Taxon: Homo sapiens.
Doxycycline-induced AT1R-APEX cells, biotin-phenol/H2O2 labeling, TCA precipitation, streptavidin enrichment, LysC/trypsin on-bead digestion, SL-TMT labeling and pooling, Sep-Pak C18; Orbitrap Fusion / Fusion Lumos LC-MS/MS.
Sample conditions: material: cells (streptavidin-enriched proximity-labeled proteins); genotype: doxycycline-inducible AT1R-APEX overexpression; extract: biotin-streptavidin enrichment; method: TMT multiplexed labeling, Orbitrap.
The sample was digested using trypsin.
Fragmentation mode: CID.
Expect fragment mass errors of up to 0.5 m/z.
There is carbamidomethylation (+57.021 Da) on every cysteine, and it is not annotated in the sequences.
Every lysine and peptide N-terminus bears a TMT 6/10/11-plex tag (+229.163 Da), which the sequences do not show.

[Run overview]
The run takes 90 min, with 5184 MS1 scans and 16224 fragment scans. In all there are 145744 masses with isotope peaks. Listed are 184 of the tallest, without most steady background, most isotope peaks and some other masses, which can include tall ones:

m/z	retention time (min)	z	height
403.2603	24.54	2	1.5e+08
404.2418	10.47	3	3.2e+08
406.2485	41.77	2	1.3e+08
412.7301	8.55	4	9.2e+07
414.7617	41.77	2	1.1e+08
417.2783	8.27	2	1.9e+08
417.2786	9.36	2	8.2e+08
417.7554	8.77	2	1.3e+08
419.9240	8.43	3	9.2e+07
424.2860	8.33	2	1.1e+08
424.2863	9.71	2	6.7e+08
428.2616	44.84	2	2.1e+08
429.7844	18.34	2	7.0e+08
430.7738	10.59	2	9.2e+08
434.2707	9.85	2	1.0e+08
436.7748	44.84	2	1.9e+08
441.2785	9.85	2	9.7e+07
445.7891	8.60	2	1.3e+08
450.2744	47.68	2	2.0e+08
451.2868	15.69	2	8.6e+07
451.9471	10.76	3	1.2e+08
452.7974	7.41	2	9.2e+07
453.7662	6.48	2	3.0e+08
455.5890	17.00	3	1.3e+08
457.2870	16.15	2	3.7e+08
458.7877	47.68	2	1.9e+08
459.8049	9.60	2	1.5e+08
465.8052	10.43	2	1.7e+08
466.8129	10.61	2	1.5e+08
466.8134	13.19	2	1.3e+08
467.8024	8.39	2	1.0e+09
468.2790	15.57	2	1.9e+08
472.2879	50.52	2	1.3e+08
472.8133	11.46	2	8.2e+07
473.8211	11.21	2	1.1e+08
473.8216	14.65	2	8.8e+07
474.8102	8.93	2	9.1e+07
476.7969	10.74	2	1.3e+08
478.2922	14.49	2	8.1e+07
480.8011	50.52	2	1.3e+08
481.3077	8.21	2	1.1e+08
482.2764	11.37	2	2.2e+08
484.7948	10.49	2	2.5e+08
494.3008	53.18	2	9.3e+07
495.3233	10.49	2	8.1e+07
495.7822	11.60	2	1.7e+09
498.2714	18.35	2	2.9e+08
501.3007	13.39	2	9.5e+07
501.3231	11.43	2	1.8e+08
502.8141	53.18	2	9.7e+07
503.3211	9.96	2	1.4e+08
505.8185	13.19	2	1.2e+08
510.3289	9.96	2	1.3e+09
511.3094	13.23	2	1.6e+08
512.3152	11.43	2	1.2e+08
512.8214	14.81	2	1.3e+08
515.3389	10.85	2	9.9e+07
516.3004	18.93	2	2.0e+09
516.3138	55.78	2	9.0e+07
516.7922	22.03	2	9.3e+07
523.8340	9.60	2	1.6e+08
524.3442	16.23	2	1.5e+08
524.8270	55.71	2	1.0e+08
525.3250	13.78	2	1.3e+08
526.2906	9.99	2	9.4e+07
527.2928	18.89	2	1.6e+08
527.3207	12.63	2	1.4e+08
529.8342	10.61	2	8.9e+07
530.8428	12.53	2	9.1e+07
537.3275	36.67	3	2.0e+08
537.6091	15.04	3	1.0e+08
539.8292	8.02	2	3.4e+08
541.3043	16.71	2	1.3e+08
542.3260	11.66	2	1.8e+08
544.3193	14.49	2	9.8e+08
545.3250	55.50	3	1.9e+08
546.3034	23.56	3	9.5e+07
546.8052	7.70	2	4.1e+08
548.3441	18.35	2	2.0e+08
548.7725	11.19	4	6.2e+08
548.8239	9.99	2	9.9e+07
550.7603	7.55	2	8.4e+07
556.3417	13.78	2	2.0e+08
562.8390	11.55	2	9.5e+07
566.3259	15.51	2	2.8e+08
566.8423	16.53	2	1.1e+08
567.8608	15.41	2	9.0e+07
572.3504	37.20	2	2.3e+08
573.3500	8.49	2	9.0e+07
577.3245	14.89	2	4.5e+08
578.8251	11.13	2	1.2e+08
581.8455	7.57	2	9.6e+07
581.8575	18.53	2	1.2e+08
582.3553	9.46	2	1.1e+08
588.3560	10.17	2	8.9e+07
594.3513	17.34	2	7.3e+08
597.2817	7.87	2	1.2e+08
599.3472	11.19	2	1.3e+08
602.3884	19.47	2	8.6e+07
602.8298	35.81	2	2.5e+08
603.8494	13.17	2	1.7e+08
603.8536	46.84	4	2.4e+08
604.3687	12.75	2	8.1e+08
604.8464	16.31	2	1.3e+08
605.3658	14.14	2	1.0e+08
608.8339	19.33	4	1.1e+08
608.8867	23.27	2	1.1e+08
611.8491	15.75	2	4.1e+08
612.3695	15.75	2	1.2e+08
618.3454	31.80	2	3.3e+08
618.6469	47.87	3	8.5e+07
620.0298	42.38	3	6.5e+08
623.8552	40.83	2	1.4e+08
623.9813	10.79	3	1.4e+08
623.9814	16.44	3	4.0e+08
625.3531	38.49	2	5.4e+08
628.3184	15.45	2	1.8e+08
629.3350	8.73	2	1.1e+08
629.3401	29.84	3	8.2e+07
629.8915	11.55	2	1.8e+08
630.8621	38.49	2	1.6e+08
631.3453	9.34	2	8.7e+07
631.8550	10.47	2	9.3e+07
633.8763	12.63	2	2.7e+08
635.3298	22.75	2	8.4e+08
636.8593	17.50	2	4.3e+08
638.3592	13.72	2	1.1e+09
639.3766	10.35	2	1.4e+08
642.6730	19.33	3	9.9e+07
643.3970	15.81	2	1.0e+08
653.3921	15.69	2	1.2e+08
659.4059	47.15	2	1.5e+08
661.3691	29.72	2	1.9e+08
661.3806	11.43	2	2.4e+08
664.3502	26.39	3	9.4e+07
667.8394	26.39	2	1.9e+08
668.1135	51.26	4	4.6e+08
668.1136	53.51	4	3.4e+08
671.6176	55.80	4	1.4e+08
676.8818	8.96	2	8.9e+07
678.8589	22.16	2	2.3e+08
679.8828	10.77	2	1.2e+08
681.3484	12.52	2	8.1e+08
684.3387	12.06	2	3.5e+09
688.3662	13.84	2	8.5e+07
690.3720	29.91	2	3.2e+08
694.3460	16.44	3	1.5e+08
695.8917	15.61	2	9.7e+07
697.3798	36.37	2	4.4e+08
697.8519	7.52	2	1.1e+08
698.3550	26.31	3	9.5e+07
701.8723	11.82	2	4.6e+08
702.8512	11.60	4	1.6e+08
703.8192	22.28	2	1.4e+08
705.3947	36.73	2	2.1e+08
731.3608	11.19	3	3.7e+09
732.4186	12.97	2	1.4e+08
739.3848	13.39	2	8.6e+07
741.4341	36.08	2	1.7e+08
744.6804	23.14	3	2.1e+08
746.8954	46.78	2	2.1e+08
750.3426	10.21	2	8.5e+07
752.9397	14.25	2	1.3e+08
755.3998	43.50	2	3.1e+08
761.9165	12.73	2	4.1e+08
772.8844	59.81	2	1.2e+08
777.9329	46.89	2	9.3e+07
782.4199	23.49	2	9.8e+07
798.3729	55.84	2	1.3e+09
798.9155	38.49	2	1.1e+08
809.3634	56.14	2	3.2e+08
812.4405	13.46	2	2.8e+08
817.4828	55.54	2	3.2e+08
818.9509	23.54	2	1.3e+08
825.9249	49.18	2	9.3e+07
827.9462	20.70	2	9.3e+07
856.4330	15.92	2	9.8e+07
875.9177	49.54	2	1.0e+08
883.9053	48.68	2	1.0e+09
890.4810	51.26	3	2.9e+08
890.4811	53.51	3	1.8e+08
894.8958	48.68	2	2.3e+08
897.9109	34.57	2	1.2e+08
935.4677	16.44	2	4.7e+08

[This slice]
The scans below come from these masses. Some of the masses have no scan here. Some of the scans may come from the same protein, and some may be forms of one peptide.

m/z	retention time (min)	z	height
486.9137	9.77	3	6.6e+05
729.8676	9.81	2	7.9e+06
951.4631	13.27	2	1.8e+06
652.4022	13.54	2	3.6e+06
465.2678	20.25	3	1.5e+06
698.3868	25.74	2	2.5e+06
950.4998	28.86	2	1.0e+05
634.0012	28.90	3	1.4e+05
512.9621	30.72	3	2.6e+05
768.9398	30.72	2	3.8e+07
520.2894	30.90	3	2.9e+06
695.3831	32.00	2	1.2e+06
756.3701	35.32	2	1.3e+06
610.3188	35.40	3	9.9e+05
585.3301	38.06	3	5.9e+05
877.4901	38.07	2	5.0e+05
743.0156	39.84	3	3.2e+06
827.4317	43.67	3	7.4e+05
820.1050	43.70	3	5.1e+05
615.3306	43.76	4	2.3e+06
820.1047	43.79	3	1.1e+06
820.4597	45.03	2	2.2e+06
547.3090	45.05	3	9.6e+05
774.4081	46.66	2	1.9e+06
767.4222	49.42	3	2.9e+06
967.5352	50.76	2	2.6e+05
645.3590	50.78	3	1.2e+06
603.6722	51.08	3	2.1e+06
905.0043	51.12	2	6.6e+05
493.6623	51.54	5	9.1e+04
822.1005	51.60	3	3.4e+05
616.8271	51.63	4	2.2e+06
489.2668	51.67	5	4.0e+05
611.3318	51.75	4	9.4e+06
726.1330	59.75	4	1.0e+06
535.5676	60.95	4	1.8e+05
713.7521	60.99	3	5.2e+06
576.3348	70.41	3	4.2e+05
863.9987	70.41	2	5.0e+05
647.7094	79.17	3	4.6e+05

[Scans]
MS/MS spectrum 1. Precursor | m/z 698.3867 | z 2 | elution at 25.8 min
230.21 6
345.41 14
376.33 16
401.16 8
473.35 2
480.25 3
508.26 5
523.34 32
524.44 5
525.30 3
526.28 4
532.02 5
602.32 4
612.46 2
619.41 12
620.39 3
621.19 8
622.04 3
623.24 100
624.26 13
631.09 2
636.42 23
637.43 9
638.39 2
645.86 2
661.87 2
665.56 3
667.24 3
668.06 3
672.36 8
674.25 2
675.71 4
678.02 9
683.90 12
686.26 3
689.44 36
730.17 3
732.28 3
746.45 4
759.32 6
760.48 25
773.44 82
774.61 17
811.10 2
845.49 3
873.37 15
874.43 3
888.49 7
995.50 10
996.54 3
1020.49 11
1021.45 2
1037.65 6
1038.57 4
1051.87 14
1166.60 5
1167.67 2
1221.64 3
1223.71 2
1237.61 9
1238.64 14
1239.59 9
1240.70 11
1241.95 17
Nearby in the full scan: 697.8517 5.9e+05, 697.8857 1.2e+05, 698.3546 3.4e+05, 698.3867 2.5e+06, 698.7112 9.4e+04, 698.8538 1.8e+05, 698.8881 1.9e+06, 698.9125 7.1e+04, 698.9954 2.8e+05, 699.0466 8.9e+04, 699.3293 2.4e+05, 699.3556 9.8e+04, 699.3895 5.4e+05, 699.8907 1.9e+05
Fragment ions: 376.33 = y1 | 480.25 = a2 | 508.26 = b2 | 523.34 = y2 | 524.44 = y2 M+1 | 526.28 = y6^2 | 619.41 = y3-17 | 620.39 = y3-17 M+1 | 623.24 = b3 | 624.26 = b3 M+1 | 636.42 = y3 | 637.43 = y3 M+1 | 689.44 = precursor-18^2 | 760.48 = b4 | 773.44 = y4 | 774.61 = y4 M+1 | 845.49 = a5 | 873.37 = b5 | 874.43 = b5 M+1 | 888.49 = y5 | 1020.49 = b6 | 1021.45 = b6 M+1
Peptide: DYDHLFK
Certainty: 0.99
Source protein: Ras-related protein Rab-35 (RAB35, Q15286)

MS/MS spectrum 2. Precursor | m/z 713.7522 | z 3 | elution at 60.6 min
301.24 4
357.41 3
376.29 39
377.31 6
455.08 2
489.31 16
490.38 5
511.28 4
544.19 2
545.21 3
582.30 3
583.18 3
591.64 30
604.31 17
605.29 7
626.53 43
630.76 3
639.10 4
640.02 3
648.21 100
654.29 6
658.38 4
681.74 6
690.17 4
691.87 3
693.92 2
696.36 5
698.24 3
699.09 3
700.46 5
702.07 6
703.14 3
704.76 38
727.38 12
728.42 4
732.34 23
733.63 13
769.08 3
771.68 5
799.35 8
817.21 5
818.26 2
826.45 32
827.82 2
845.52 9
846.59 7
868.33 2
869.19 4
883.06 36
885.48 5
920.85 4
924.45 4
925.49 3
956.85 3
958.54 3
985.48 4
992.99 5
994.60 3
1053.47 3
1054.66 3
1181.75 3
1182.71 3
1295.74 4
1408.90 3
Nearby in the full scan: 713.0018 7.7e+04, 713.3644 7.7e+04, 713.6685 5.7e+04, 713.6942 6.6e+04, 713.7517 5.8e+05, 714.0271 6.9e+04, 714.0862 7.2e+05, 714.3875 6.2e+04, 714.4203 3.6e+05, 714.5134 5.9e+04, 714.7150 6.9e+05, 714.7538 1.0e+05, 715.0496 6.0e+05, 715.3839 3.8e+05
Fragment ions: 301.24 = b1 | 376.29 = y1 | 377.31 = y1 M+1 | 489.31 = y2 | 490.38 = y2 M+1 | 511.28 = b3 | 582.30 = b9-18^2 | 591.64 = b9^2 | 604.31 = y3 | 605.29 = y3 M+1 | 626.53 = b4 | 648.21 = b10^2 | 658.38 = y9^2 | 704.76 = b11^2 | 727.38 = b5 | 728.42 = b5 M+1 | 732.34 = y4 | 826.45 = b13^2 | 845.52 = y5 | 958.54 = y6 | 1053.47 = b8
Peptide: APIDTPTQQLIQDIK
Certainty: 0.99
Source protein: Unconventional myosin-X (MYO10, Q9HD67)

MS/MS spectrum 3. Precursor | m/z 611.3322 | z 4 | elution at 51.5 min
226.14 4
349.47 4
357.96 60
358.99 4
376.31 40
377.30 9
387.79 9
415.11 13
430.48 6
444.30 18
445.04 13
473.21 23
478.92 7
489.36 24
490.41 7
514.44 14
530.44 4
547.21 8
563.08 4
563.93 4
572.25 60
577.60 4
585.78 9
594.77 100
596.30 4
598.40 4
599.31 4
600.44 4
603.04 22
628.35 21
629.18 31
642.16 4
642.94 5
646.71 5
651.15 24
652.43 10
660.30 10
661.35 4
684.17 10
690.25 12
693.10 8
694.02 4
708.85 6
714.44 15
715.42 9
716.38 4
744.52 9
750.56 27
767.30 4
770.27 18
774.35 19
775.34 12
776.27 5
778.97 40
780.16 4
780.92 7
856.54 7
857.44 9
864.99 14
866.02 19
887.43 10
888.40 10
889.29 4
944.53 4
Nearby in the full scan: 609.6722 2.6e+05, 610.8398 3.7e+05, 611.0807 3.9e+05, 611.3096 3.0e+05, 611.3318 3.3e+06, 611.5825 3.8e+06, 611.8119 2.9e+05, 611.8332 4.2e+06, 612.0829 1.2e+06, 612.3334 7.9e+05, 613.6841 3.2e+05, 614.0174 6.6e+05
Fragment ions: 357.96 = y4^2 | 376.31 = y1 | 377.30 = y1 M+1 | 387.79 = b5^2 | 478.92 = y6^2 | 489.36 = y2 | 490.41 = y2 M+1 | 514.44 = y7^2 | 547.21 = b3 | 572.25 = y8^2 | 594.77 = b9^2 | 600.44 = y3-17 | 628.35 = y9^2 | 651.15 = b10^2 | 660.30 = b4 | 661.35 = b4 M+1 | 693.10 = y10^2 | 714.44 = y4 | 715.42 = y4 M+1 | 774.35 = b5 | 775.34 = b5 M+1 | 864.99 = b14^2 | 887.43 = b6 | 944.53 = b7
Peptide: DMALNIGNEIDAQNPQIK
Certainty: 0.99
Source protein: Synaptosomal-associated protein 23 (SNAP23, O00161)

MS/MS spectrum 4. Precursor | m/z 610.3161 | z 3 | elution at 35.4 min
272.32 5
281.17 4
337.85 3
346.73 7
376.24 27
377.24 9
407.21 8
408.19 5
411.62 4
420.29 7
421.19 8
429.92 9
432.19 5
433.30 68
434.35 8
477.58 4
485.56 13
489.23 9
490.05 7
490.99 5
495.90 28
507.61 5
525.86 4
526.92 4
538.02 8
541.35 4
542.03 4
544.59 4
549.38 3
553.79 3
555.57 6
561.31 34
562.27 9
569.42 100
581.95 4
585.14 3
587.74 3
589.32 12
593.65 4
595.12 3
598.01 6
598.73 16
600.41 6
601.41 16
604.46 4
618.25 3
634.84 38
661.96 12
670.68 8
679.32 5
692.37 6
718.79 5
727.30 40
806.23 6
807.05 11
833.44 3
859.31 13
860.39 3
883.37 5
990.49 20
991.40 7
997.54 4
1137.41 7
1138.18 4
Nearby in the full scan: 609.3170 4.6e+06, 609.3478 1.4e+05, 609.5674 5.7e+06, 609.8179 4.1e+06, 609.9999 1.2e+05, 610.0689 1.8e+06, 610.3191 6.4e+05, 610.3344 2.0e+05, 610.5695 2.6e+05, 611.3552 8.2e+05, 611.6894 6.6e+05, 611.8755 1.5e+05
Fragment ions: 281.17 = y3^2 | 346.73 = y4^2 | 376.24 = y1 | 377.24 = y1 M+1 | 420.29 = y5^2 | 421.19 = b6-18^2 | 433.30 = y2 | 434.35 = y2 M+1 | 485.56 = y6^2 | 495.90 = b7^2 | 561.31 = y3 | 562.27 = y3 M+1 | 569.42 = b8^2 | 634.84 = b9^2 | 692.37 = y4 | 727.30 = b11^2 | 859.31 = b6 | 860.39 = b6 M+1 | 990.49 = b7 | 991.40 = b7 M+1
Peptide: EADNTVMFMQGK
Certainty: 0.99
Source protein: Inhibitor of nuclear factor kappa-B kinase subunit alpha (CHUK, O15111)

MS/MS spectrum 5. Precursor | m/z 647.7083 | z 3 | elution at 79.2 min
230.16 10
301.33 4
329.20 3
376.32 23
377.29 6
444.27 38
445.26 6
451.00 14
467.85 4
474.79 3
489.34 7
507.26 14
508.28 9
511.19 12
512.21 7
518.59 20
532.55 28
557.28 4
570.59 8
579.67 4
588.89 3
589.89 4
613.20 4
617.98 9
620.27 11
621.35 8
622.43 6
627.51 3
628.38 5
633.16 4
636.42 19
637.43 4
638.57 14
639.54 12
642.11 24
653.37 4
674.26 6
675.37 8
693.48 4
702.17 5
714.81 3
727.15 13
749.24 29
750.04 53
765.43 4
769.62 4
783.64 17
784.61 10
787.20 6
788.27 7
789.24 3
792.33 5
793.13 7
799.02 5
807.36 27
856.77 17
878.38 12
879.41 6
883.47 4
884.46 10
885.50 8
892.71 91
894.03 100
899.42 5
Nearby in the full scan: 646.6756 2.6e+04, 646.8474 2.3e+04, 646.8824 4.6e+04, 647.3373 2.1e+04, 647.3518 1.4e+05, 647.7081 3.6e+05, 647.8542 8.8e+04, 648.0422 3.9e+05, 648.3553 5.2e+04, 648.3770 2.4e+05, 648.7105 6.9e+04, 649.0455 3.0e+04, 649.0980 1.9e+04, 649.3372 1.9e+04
Fragment ions: 301.33 = a1 | 329.20 = b1 | 376.32 = y1 | 377.29 = y1 M+1 | 444.27 = b2 | 445.26 = b2 M+1 | 451.00 = y5^2 | 489.34 = y2 | 557.28 = b3 | 636.42 = y3 or y8^2 | 642.11 = precursor-18^3 | 727.15 = b10^2 | 783.64 = b11^2 | 807.36 = y11^2
Peptide: VDLLNQEIEFLK plus a sodium ion in place of a proton (+21.982 Da), site not determined
Certainty: 0.90
Source protein: Keratin, type II cytoskeletal 2 epidermal (KRT2, P35908) (or a close relative), a common contaminant

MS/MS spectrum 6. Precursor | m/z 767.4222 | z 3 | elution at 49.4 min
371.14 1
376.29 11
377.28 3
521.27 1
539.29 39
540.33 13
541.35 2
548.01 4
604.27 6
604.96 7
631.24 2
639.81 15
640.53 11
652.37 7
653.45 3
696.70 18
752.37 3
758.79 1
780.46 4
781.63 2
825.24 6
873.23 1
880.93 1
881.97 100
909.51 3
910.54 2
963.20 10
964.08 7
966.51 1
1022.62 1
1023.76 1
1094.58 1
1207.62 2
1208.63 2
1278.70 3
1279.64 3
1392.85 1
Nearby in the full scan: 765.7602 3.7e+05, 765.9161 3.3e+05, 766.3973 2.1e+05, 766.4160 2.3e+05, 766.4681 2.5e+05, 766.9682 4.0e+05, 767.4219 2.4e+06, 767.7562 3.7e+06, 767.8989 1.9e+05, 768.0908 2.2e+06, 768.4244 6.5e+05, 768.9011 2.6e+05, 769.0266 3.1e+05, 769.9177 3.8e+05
Fragment ions: 376.29 = y1 | 377.28 = y1 M+1 | 539.29 = y2 | 540.33 = y2 M+1 | 639.81 = b9^2 | 652.37 = y3 | 653.45 = y3 M+1 | 696.70 = b10^2 | 780.46 = y4 | 825.24 = b12^2 | 909.51 = y5 | 910.54 = y5 M+1 | 963.20 = b14^2 | 1022.62 = y6 | 1094.58 = b7 | 1207.62 = b8 | 1278.70 = b9
Peptide: ETYNTQQLALEQLYK
Certainty: 0.99
Source protein: Intersectin-2 (ITSN2, Q9NZM3)

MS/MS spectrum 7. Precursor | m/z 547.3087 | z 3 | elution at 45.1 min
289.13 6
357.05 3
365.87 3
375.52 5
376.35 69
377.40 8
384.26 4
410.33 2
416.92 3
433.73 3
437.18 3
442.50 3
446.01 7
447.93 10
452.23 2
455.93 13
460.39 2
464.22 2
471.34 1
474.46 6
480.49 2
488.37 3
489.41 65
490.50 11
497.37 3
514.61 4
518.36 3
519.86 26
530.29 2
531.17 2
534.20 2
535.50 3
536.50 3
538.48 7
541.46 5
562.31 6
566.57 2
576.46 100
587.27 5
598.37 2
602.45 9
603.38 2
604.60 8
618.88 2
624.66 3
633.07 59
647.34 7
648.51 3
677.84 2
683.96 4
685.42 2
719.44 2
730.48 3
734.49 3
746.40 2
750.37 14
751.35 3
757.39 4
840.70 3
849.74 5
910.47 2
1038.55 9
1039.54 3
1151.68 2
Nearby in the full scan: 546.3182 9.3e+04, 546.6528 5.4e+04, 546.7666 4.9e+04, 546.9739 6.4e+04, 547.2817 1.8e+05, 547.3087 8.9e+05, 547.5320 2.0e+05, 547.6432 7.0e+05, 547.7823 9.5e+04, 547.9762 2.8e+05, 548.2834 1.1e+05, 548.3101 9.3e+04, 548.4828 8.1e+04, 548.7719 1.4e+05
Fragment ions: 365.87 = y4^2 | 376.35 = y1 | 377.40 = y1 M+1 | 446.01 = y5^2 | 455.93 = b5^2 | 489.41 = y2 | 490.50 = y2 M+1 | 519.86 = b6^2 | 576.46 = b7^2 | 602.45 = y3 | 603.38 = y3 M+1 | 633.07 = b8^2 | 730.48 = y4 | 750.37 = b4 | 751.35 = b4 M+1 | 910.47 = b5 | 1038.55 = b6 | 1039.54 = b6 M+1 | 1151.68 = b7
Peptide: DELYCQLIK
Certainty: 0.99
Source protein: Unconventional myosin-X (MYO10, Q9HD67)

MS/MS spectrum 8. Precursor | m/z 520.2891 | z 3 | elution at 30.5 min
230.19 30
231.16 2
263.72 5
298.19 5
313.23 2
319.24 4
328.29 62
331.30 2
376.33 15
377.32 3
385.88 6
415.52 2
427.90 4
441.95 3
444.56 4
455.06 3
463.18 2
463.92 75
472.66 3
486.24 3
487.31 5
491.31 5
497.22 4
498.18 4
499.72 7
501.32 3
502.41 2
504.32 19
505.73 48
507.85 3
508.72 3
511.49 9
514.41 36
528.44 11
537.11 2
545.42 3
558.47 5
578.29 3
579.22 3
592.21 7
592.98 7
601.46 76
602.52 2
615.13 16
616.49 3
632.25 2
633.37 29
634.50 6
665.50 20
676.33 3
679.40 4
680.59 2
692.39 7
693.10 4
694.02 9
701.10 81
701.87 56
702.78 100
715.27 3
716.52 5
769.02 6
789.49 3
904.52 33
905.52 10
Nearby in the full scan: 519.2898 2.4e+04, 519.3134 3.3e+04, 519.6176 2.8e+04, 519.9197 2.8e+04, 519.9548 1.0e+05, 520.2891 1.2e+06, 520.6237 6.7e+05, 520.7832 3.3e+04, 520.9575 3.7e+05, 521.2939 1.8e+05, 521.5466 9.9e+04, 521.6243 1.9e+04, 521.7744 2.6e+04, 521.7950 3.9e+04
Fragment ions: 331.30 = b1 | 376.33 = y1 | 377.32 = y1 M+1 | 385.88 = y4^2 | 463.92 = b6^2 | 504.32 = y2 | 507.85 = y6^2 | 514.41 = precursor-18^3 | 528.44 = b7^2 | 545.42 = b3 | 558.47 = y7^2 | 615.13 = y8^2 | 633.37 = y3 | 634.50 = y3 M+1 | 676.33 = b4 | 789.49 = b5
Peptide: TITMLDEQK with a sodium ion in place of a proton (+21.982 Da) (unlocalised)
Certainty: 0.40
Other contenders: something unlisted [0.60]
Source protein: Synaptosomal-associated protein 23 (SNAP23, O00161), if the peptide is right

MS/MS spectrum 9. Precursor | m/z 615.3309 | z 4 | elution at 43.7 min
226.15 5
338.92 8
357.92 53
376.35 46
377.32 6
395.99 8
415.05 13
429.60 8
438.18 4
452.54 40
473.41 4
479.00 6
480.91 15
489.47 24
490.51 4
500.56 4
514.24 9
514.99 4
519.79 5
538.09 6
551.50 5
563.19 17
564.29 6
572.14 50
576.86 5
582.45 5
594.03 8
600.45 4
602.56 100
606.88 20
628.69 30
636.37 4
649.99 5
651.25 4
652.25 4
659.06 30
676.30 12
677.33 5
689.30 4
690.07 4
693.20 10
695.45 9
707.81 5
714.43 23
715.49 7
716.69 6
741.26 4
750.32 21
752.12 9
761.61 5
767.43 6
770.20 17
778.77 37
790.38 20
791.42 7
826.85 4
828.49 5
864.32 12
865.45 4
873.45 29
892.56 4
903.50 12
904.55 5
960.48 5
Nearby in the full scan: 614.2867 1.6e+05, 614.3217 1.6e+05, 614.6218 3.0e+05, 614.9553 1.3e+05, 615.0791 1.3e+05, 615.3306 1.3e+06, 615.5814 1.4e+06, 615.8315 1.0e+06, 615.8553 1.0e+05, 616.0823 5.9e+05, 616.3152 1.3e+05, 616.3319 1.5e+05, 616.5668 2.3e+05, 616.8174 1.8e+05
Relative to scan 3, this peptide measures about 15.99 Da heavier. Recurring here: that scan's y1, y2, y4, y4^2, y7^2, y8^2, y9^2 and y10^2. Moved by the same mass: scan 3's b3 to 563.19, b4 to 676.30, b5 to 790.38, b6 to 903.50, b7 to 960.48.
Fragment ions: 357.92 = y4^2 | 376.35 = y1 | 377.32 = y1 M+1 | 480.91 = b7^2 | 489.47 = y2 | 490.51 = y2 M+1 | 514.24 = y7^2 | 563.19 = b3 | 564.29 = b3 M+1 | 572.14 = y8^2 | 602.56 = b9^2 | 628.69 = y9^2 | 659.06 = b10^2 | 676.30 = b4 | 677.33 = b4 M+1 | 693.20 = y10^2 | 714.43 = y4 | 715.49 = y4 M+1 | 750.32 = y11^2 | 752.12 = b12^2 | 778.77 = y12^2 | 790.38 = b5 | 791.42 = b5 M+1 | 828.49 = y5 | 903.50 = b6 | 904.55 = b6 M+1 | 960.48 = b7
Peptide: DM[Oxidation]ALNIGNEIDAQNPQIK
Certainty: 0.99
Source protein: Synaptosomal-associated protein 23 (SNAP23, O00161)

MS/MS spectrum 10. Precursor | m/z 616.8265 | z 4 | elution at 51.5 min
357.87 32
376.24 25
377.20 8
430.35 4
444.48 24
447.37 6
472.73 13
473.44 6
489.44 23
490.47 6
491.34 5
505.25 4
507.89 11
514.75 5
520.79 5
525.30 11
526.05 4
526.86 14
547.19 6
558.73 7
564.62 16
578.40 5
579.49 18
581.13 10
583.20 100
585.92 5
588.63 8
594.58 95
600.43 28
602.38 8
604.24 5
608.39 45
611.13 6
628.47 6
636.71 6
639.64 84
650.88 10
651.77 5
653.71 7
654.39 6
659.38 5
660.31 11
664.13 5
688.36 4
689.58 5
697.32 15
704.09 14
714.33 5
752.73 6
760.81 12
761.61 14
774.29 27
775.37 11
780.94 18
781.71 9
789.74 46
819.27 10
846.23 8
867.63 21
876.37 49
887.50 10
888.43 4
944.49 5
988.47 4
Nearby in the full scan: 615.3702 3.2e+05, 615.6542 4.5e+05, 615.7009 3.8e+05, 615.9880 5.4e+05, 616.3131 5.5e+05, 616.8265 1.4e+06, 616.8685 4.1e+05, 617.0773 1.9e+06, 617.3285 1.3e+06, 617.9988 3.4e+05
Relative to scan 3, the neutral mass is about 21.98 Da heavier. The peaks in common include scan 3's b6, b7, b9^2, b10^2, y1, y2, y4 and y4^2. Shifted by that mass, divided by the ion's charge: that scan's b14^2 to 876.37, y8^2 to 583.20, y9^2 to 639.64, y10^2 to 704.09.
Fragment ions: 357.87 = y4^2 | 376.24 = y1 | 377.20 = y1 M+1 | 489.44 = y2 | 490.47 = y2 M+1 | 547.19 = b3 | 583.20 = y8^2 | 594.58 = b9^2 | 600.43 = y3-17 | 639.64 = y9^2 | 650.88 = b10^2 | 660.31 = b4 | 697.32 = y4-17 | 704.09 = y10^2 | 714.33 = y4 | 760.81 = y11^2 | 774.29 = b5 | 775.37 = b5 M+1 | 789.74 = y12^2 | 819.27 = b13^2 | 846.23 = y13^2 | 876.37 = b14^2 | 887.50 = b6 | 888.43 = b6 M+1 | 944.49 = b7 | 988.47 = b16^2
Peptide: DMALNIGNEIDAQNPQIK, carrying a sodium ion in place of a proton (+21.982 Da) at an undetermined site
Certainty: 0.90
Source protein: Synaptosomal-associated protein 23 (SNAP23, O00161)

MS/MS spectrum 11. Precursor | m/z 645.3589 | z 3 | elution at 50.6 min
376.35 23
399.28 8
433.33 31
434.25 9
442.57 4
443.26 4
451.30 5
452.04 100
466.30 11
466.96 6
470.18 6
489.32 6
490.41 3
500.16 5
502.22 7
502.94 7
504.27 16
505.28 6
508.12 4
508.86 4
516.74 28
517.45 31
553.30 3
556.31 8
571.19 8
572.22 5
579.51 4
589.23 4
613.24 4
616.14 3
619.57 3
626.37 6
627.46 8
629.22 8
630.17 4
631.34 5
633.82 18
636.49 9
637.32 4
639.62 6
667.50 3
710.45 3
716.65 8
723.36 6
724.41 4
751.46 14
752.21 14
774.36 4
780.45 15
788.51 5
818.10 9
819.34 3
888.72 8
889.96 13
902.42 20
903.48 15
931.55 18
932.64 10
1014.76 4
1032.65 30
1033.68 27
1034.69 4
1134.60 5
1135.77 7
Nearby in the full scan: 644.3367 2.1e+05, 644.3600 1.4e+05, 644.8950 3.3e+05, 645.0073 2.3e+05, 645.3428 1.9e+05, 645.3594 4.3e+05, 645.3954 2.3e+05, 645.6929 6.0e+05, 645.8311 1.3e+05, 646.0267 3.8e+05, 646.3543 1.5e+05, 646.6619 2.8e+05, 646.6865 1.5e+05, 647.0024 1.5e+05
Fragment ions: 376.35 = y1 | 433.33 = y2 | 434.25 = y2 M+1 | 443.26 = b2 | 452.04 = y7^2 | 466.30 = b6^2 | 504.27 = y3 | 505.28 = y3 M+1 | 516.74 = b7^2 | 556.31 = b3 | 751.46 = b12^2 | 902.42 = y7 | 931.55 = b6 | 932.64 = b6 M+1 | 1032.65 = b7
Peptide: NVIFDITPGDEAGK
Certainty: 0.99
Source protein: Ras GTPase-activating-like protein IQGAP3 (IQGAP3, Q86VI3)

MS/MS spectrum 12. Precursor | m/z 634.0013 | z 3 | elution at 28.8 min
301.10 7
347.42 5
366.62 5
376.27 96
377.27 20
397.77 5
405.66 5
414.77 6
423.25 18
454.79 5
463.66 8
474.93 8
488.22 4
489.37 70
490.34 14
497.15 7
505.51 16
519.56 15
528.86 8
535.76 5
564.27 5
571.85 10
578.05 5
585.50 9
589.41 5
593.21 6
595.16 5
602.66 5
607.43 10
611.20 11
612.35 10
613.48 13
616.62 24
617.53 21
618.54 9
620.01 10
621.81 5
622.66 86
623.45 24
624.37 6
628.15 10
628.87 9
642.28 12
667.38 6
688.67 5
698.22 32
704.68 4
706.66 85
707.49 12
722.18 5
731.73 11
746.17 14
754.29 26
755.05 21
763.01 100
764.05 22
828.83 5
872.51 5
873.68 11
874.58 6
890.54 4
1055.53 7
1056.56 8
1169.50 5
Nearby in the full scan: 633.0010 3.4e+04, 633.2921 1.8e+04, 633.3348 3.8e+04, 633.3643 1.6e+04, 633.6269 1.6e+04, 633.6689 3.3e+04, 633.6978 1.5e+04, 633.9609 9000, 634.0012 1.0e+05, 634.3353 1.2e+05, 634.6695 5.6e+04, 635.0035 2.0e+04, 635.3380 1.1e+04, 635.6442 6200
Fragment ions: 376.27 = y1 | 377.27 = y1 M+1 | 454.79 = b6^2 | 489.37 = y2 | 490.34 = y2 M+1 | 497.15 = y6^2 | 519.56 = b7-18^2 | 585.50 = b8^2 | 628.15 = precursor-18^3 | 642.28 = b9^2 | 706.66 = b10^2 | 731.73 = y4 | 763.01 = b11^2 | 890.54 = b6-18 | 1055.53 = b7 | 1169.50 = b8
Peptide: LSEM[Oxidation]DSFNNQLK
Certainty: 0.99
Source protein: Intersectin-2 (ITSN2, Q9NZM3)

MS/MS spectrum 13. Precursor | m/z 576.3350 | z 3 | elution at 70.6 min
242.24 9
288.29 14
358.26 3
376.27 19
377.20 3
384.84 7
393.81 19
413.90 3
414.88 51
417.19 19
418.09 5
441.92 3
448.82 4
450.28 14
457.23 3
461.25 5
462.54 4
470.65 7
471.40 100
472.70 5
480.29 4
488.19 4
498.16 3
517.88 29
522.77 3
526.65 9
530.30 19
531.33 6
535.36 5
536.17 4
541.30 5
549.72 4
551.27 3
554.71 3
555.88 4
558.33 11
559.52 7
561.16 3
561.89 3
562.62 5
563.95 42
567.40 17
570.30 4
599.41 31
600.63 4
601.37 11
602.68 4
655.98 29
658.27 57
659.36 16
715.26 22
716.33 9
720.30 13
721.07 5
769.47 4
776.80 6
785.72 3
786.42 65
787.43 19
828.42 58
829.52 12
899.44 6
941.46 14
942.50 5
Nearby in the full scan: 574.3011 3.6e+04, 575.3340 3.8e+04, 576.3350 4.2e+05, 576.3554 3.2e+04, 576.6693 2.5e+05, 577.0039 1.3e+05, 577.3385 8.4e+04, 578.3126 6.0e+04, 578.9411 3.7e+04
Fragment ions: 288.29 = y2 | 393.81 = y7^2 | 414.88 = b5^2 | 417.19 = y3 | 418.09 = y3 M+1 | 450.28 = y8^2 | 471.40 = b6^2 | 488.19 = b2 | 530.30 = y4 | 531.33 = y4 M+1 | 535.36 = b7^2 | 563.95 = y10^2 or b8^2 | 599.41 = b9^2 | 601.37 = y5 or b3 | 655.98 = b10^2 | 658.27 = y6 | 659.36 = y6 M+1 | 715.26 = b4 | 716.33 = b4 M+1 | 720.30 = b11^2 | 786.42 = y7 | 787.43 = y7 M+1 | 828.42 = b5 | 829.52 = b5 M+1 | 899.44 = y8 | 941.46 = b6 | 942.50 = b6 M+1
Peptide: EELNIIQGALELR
Certainty: 0.99
Source protein: Metal transporter CNNM2 (CNNM2, Q9H8M5) (or a close relative)

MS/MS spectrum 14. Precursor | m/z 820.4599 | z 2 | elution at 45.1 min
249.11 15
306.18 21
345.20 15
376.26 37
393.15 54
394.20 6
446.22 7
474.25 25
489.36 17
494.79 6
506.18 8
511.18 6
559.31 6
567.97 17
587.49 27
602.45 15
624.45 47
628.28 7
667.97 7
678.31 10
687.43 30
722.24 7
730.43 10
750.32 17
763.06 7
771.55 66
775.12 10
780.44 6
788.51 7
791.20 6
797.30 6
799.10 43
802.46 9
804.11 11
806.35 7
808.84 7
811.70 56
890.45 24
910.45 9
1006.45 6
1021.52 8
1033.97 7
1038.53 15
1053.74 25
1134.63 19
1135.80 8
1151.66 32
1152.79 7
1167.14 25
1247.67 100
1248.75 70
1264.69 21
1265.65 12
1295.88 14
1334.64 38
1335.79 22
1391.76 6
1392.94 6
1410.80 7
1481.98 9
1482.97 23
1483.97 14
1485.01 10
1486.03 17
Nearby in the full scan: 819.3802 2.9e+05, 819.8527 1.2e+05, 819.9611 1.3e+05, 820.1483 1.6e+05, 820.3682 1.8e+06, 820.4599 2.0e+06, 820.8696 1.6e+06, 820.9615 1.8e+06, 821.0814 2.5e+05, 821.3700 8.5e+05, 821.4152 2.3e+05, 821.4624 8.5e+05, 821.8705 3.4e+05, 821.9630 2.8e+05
The same neutral mass as scan 7, at another charge and at about the same time. The peaks in common include scan 7's b4, b5, b6, b7, y1, y2, y3 and y4.
Fragment ions: 345.20 = b1 | 376.26 = y1 | 446.22 = a2 | 474.25 = b2 | 489.36 = y2 | 559.31 = a3 | 587.49 = b3 | 602.45 = y3 | 730.43 = y4 | 750.32 = b4 | 811.70 = precursor-18^2 | 890.45 = y5 | 910.45 = b5 | 1021.52 = b6-17 | 1038.53 = b6 | 1053.74 = y6 | 1134.63 = b7-17 | 1135.80 = b7-17 M+1 | 1151.66 = b7 | 1152.79 = b7 M+1 | 1247.67 = b8-17 | 1248.75 = b8-17 M+1 | 1264.69 = b8 | 1265.65 = b8 M+1 | 1295.88 = y8
Peptide: DELYCQLIK
Certainty: 0.99
Source protein: Unconventional myosin-X (MYO10, Q9HD67)

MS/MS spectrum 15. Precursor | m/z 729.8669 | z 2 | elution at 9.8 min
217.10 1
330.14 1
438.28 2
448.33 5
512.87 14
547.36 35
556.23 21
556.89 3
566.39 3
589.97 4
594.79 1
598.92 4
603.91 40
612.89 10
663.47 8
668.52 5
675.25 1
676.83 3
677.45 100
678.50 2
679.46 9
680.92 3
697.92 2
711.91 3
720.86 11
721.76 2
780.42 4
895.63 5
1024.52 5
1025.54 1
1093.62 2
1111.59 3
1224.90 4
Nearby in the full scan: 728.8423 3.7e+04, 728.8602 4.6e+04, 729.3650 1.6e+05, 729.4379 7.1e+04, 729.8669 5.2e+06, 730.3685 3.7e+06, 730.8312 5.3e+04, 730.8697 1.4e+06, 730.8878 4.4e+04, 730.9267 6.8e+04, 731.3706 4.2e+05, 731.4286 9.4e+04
Fragment ions: 438.28 = b2 | 448.33 = b6^2 | 512.87 = b7^2 | 547.36 = b8-18^2 | 556.23 = b8^2 | 566.39 = b3 | 603.91 = b9-18^2 | 612.89 = b9^2 | 677.45 = b10^2 | 679.46 = b4 or y6 | 720.86 = precursor-18^2 | 895.63 = b6 | 1024.52 = b7 | 1025.54 = b7 M+1 | 1093.62 = b8-18 | 1111.59 = b8 | 1224.90 = b9
Peptide: AHQITDESLES
Certainty: 0.99
Source protein: Synaptosomal-associated protein 23 (SNAP23, O00161)

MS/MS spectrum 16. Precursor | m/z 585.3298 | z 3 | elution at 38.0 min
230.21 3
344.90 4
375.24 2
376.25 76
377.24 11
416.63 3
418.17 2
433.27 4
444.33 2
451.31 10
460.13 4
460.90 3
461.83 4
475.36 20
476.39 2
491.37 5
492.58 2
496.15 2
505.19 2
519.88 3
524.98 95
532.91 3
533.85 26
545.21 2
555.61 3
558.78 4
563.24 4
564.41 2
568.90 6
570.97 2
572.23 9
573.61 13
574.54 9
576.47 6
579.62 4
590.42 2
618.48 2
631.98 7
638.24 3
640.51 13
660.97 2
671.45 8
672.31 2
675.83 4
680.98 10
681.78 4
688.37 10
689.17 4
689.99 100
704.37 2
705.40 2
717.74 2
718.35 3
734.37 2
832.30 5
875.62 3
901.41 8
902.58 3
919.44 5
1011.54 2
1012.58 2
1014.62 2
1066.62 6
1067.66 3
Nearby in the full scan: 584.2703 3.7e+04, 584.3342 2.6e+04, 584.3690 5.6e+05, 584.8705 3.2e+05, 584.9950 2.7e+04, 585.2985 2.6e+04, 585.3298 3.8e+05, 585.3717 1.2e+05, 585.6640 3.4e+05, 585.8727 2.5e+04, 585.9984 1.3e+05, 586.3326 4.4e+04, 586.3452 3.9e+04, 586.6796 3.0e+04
Fragment ions: 376.25 = y1 | 377.24 = y1 M+1 | 451.31 = b7-18^2 | 461.83 = y6^2 | 475.36 = y2 | 476.39 = y2 M+1 | 524.98 = b8-18^2 | 533.85 = b8^2 | 545.21 = b3 | 572.23 = y3-17 | 640.51 = b10^2 | 671.45 = y4-17 | 672.31 = y4-17 M+1 | 680.98 = b11-18^2 | 688.37 = y4 | 689.17 = y4 M+1 | 689.99 = b11^2 | 832.30 = b6 | 901.41 = b7-18 | 902.58 = b7-18 M+1 | 919.44 = b7 | 1066.62 = b8 | 1067.66 = b8 M+1
Peptide: DVTSAESFVNVK
Certainty: 0.99
Source protein: Ras-related protein Rab-35 (RAB35, Q15286)

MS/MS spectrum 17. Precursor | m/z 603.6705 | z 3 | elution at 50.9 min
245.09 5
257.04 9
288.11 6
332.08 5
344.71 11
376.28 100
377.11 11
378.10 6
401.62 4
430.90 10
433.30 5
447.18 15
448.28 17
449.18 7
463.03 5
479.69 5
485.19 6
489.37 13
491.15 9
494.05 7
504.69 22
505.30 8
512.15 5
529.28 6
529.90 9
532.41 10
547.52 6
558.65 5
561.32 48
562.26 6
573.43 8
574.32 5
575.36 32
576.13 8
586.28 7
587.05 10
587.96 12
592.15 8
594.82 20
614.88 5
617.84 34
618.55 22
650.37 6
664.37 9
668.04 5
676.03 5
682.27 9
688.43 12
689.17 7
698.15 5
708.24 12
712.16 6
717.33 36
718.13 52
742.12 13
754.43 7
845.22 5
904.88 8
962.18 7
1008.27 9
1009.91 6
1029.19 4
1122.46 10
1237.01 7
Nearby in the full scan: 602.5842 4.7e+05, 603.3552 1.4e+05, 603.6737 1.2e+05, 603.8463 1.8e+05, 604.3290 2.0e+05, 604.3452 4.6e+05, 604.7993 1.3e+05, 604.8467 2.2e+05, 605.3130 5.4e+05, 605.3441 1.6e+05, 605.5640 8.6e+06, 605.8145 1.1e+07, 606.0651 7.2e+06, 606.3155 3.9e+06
Fragment ions: 344.71 = y4^2 | 376.28 = y1 | 377.11 = y1 M+1 | 447.18 = y2 | 504.69 = b6^2 | 561.32 = b7^2 | 575.36 = y3 | 586.28 = b3-18 | 594.82 = y8-17^2 or y8-18^2 | 617.84 = b8^2 | 682.27 = b9^2 | 688.43 = y4 | 717.33 = b10^2 | 1008.27 = b6
Peptide: ENMEQFIIQAK
Certainty: 0.99
Source protein: Formin-2 (FMN2, Q9NZ56)

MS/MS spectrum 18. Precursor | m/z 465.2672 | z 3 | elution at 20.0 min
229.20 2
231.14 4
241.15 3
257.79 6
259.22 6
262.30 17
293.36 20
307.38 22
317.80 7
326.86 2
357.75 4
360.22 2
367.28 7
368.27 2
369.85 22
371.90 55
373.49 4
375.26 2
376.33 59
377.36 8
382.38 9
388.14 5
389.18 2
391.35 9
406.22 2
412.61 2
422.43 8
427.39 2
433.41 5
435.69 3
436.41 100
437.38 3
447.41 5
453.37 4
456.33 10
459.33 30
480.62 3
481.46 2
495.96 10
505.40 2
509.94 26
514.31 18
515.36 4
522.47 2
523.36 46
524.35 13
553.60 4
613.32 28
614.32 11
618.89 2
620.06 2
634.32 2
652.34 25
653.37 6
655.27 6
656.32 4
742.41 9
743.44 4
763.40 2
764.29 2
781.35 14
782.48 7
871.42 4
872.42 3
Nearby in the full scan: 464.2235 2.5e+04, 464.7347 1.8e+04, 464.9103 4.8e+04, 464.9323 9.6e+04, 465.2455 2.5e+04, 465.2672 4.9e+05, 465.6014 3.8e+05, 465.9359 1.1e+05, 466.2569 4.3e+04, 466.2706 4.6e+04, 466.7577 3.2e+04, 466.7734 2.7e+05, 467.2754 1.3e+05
Fragment ions: 262.30 = y2^2 | 371.90 = b4^2 | 376.33 = y1 | 377.36 = y1 M+1 | 436.41 = b5^2 | 459.33 = precursor-18^3 | 509.94 = b6^2 | 523.36 = y2 | 524.35 = y2 M+1 | 871.42 = b5 | 872.42 = b5 M+1
Peptide: ERVEQM[Oxidation]K
Certainty: 0.65
Other contenders: QRDLEM[Oxidation]K [0.05]; something unlisted [0.30]
Source protein: Inner centromere protein (INCENP, Q9NQS7), if the peptide is right

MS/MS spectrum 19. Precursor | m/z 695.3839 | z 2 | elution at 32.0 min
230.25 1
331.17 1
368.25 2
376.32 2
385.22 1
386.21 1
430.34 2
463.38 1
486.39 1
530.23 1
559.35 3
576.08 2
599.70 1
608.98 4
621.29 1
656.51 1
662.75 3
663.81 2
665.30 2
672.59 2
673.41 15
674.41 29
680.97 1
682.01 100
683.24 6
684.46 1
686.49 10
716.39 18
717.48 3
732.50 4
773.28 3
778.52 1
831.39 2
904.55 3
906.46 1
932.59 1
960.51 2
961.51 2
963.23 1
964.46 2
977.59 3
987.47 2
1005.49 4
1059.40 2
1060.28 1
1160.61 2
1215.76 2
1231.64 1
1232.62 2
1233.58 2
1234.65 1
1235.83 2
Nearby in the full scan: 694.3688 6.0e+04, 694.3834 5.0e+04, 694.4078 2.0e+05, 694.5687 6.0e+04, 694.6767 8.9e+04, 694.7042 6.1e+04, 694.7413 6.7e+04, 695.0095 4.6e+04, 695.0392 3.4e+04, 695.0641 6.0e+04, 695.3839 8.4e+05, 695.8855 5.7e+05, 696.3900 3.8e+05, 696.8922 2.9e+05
Fragment ions: 368.25 = y3-17 | 559.35 = b3 | 674.41 = b4 | 686.49 = precursor-18^2 | 716.39 = y6 | 717.48 = y6 M+1 | 773.28 = b5 | 831.39 = y7 | 904.55 = b6 | 960.51 = y8 | 961.51 = y8 M+1 | 977.59 = a7 | 987.47 = b7-18 | 1005.49 = b7 | 1059.40 = y9 | 1060.28 = y9 M+1
Peptide: TVEDVMTPLR
Certainty: 0.99
Source protein: Metal transporter CNNM2 (CNNM2, Q9H8M5)

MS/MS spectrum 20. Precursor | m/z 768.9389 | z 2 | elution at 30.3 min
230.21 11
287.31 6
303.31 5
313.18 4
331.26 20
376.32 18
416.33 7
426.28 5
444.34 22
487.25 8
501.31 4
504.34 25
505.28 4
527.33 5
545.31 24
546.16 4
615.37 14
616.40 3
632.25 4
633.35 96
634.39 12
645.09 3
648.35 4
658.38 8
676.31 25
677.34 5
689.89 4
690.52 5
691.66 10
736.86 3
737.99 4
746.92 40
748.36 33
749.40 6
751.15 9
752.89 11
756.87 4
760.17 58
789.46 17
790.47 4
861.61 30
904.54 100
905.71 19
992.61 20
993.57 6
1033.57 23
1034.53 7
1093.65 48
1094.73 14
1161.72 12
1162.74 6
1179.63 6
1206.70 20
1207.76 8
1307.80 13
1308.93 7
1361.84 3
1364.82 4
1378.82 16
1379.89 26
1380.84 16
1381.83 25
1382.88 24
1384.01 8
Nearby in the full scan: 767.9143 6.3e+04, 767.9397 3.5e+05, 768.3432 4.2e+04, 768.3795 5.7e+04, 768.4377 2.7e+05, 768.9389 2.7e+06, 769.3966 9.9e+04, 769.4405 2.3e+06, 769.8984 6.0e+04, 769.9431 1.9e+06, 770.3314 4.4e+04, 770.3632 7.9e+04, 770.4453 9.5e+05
Fragment ions: 303.31 = a1 | 331.26 = b1 | 376.32 = y1 | 416.33 = a2 | 426.28 = b2-18 | 444.34 = b2 | 487.25 = y2-17 | 504.34 = y2 | 505.28 = y2 M+1 | 527.33 = b3-18 | 545.31 = b3 | 546.16 = b3 M+1 | 615.37 = y3-18 | 633.35 = y3 | 634.39 = y3 M+1 | 648.35 = a4 | 658.38 = b4-18 | 676.31 = b4 | 677.34 = b4 M+1 | 748.36 = y4 | 749.40 = y4 M+1 | 760.17 = precursor-18^2 | 789.46 = b5 | 790.47 = b5 M+1 | 861.61 = y5 | 904.54 = b6 | 905.71 = b6 M+1 | 992.61 = y6 | 993.57 = y6 M+1 | 1033.57 = b7 | 1034.53 = b7 M+1 | 1093.65 = y7 | 1094.73 = y7 M+1 | 1161.72 = b8 | 1162.74 = b8 M+1 | 1206.70 = y8 | 1207.76 = y8 M+1
Peptide: TITMLDEQK
Certainty: 0.99
Source protein: Synaptosomal-associated protein 23 (SNAP23, O00161)

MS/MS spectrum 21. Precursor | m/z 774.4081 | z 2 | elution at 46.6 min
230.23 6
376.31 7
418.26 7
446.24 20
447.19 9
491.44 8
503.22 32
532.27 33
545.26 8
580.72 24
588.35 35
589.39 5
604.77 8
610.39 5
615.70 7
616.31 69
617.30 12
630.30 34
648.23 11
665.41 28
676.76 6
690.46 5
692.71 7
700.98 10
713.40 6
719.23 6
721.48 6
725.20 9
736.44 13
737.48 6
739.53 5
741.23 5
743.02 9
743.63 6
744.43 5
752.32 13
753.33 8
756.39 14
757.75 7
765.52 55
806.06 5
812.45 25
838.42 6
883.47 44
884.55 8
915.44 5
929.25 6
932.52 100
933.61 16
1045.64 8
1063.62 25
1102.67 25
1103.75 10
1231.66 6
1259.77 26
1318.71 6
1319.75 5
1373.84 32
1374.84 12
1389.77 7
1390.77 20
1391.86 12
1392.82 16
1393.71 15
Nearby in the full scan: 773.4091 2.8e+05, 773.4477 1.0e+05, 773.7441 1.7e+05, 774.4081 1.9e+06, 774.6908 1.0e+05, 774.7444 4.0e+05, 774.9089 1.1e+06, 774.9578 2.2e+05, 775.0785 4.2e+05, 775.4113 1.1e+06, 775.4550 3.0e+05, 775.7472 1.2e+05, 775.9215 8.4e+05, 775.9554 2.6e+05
Fragment ions: 446.24 = b2 | 503.22 = b3 | 588.35 = a4 | 616.31 = b4 | 617.30 = b4 M+1 | 648.23 = y5-17 | 665.41 = y5 | 713.40 = b5 | 719.23 = y6-17 | 736.44 = y6 | 737.48 = y6 M+1 | 765.52 = precursor-18^2 | 812.45 = b6 | 883.47 = b7 | 884.55 = b7 M+1 | 915.44 = y8-17 | 932.52 = y8 | 933.61 = y8 M+1 | 1045.64 = y9 | 1102.67 = y10 | 1103.75 = y10 M+1 | 1231.66 = y11 | 1373.84 = b11 | 1374.84 = b11 M+1
Peptide: SEGLPVAPFMDR
Certainty: 0.99
Source protein: High affinity cGMP-specific 3',5'-cyclic phosphodiesterase 9A (PDE9A, O76083)

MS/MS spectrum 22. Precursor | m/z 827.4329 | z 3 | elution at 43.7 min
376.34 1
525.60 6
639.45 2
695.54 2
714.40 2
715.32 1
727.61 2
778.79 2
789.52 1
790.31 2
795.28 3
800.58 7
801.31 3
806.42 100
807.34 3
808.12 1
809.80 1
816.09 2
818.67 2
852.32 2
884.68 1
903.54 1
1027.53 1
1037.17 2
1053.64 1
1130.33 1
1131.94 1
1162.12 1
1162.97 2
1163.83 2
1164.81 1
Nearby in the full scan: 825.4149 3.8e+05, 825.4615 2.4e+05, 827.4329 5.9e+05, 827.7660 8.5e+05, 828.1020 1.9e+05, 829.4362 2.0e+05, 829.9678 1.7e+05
Fragment ions: 727.61 = b11^2
Peptide: DM[Oxidation]ALNIGNEIDAQNPQIK with a sodium ion in place of a proton (+21.982 Da) (unlocalised)
Certainty: 0.40
Other contenders: something unlisted [0.60]
Source protein: Synaptosomal-associated protein 23 (SNAP23, O00161), if the peptide is right

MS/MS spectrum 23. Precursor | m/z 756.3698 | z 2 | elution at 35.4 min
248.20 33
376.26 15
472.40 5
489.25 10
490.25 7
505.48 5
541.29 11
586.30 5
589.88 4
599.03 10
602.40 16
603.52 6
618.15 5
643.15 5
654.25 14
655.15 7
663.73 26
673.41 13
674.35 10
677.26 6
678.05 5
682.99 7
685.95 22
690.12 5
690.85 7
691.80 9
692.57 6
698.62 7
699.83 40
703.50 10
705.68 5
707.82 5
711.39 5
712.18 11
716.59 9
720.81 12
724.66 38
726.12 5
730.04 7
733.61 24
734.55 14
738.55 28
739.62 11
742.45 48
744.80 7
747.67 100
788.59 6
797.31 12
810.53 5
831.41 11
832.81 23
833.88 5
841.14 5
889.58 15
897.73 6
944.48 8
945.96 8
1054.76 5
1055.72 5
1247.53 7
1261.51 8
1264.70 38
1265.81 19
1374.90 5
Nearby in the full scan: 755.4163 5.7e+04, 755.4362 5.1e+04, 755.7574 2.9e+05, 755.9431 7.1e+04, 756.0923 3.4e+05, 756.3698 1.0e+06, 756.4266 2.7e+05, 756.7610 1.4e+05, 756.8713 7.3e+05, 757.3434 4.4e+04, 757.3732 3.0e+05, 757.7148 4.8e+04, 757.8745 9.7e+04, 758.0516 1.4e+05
Fragment ions: none
Peptide: none found

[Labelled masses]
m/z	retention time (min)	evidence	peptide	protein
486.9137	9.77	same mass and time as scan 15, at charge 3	AHQITDESLES	SNAP23
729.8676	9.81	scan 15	AHQITDESLES	SNAP23
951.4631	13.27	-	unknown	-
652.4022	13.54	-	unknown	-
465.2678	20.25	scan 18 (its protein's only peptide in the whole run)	ERVEQM[Oxidation]K (uncertain)	INCENP, if the peptide is right (rests on one peptide)
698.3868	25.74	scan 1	DYDHLFK	RAB35
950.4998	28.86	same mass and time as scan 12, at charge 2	LSEM[Oxidation]DSFNNQLK	ITSN2
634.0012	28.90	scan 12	LSEM[Oxidation]DSFNNQLK	ITSN2
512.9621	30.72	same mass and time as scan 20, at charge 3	TITMLDEQK	SNAP23
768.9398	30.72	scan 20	TITMLDEQK	SNAP23
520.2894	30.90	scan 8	TITMLDEQK with a sodium ion in place of a proton (+21.982 Da) (unlocalised) (only a guess)	SNAP23, if the peptide is right
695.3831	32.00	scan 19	TVEDVMTPLR	CNNM2
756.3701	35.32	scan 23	unknown	-
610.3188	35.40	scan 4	EADNTVMFMQGK	CHUK
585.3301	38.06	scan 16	DVTSAESFVNVK	RAB35
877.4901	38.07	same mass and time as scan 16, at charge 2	DVTSAESFVNVK	RAB35
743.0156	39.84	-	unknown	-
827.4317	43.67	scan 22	DM[Oxidation]ALNIGNEIDAQNPQIK with a sodium ion in place of a proton (+21.982 Da); the site is not settled (only a guess)	SNAP23, if the peptide is right
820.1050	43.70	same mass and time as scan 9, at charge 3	DM[Oxidation]ALNIGNEIDAQNPQIK	SNAP23
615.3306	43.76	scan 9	DM[Oxidation]ALNIGNEIDAQNPQIK	SNAP23
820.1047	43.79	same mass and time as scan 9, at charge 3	DM[Oxidation]ALNIGNEIDAQNPQIK	SNAP23
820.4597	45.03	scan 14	DELYCQLIK	MYO10
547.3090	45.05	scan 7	DELYCQLIK	MYO10
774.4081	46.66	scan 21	SEGLPVAPFMDR	PDE9A
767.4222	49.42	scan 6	ETYNTQQLALEQLYK	ITSN2
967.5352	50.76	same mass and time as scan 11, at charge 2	NVIFDITPGDEAGK	IQGAP3
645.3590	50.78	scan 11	NVIFDITPGDEAGK	IQGAP3
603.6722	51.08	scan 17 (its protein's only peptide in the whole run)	ENMEQFIIQAK	FMN2 (rests on one peptide)
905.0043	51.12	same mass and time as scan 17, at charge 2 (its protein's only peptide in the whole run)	ENMEQFIIQAK	FMN2 (rests on one peptide)
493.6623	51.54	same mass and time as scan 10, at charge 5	DMALNIGNEIDAQNPQIK, carrying a sodium ion in place of a proton (+21.982 Da) at an undetermined site	SNAP23
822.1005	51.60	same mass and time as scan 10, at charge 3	DMALNIGNEIDAQNPQIK + a sodium ion in place of a proton (+21.982 Da) (site open)	SNAP23
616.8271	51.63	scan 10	DMALNIGNEIDAQNPQIK with a sodium ion in place of a proton (+21.982 Da) (unlocalised)	SNAP23
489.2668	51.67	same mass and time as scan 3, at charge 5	DMALNIGNEIDAQNPQIK	SNAP23
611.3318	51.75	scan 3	DMALNIGNEIDAQNPQIK	SNAP23
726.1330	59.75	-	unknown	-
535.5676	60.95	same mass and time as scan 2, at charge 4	APIDTPTQQLIQDIK	MYO10
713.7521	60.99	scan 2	APIDTPTQQLIQDIK	MYO10
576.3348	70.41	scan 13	EELNIIQGALELR	CNNM2 (or a close relative)
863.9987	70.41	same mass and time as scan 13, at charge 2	EELNIIQGALELR	CNNM2 (or a close relative)
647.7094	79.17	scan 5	VDLLNQEIEFLK and a sodium ion in place of a proton (+21.982 Da), position not fixed by the fragments	KRT2 (or a close relative), a contaminant

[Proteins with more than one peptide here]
- Scans 1 and 16: 2 peptides of Ras-related protein Rab-35 (RAB35, Q15286). These scans cover residues 4-10 and 89-100 of its 201 residues.
- Scans 2, 7 and 14: 2 peptides of Unconventional myosin-X (MYO10, Q9HD67). These scans cover residues 1500-1514 and 1604-1612 of its 2058 residues.
- Scans 3, 9, 10, 15 and 20: 3 peptides of Synaptosomal-associated protein 23 (SNAP23, O00161). These scans cover residues 13-23, 41-49 and 168-185 of its 211 residues. Scans 8 and 22 may belong here too.
- Scans 6 and 12: 2 peptides of Intersectin-2 (ITSN2, Q9NZM3). These scans cover residues 610-621 and 652-666 of its 1697 residues.
- Scans 13 and 19: 2 peptides of Metal transporter CNNM2 (CNNM2, Q9H8M5). These scans cover residues 430-442 and 445-454 of its 875 residues. 1 of the peptides could also come from a close relative.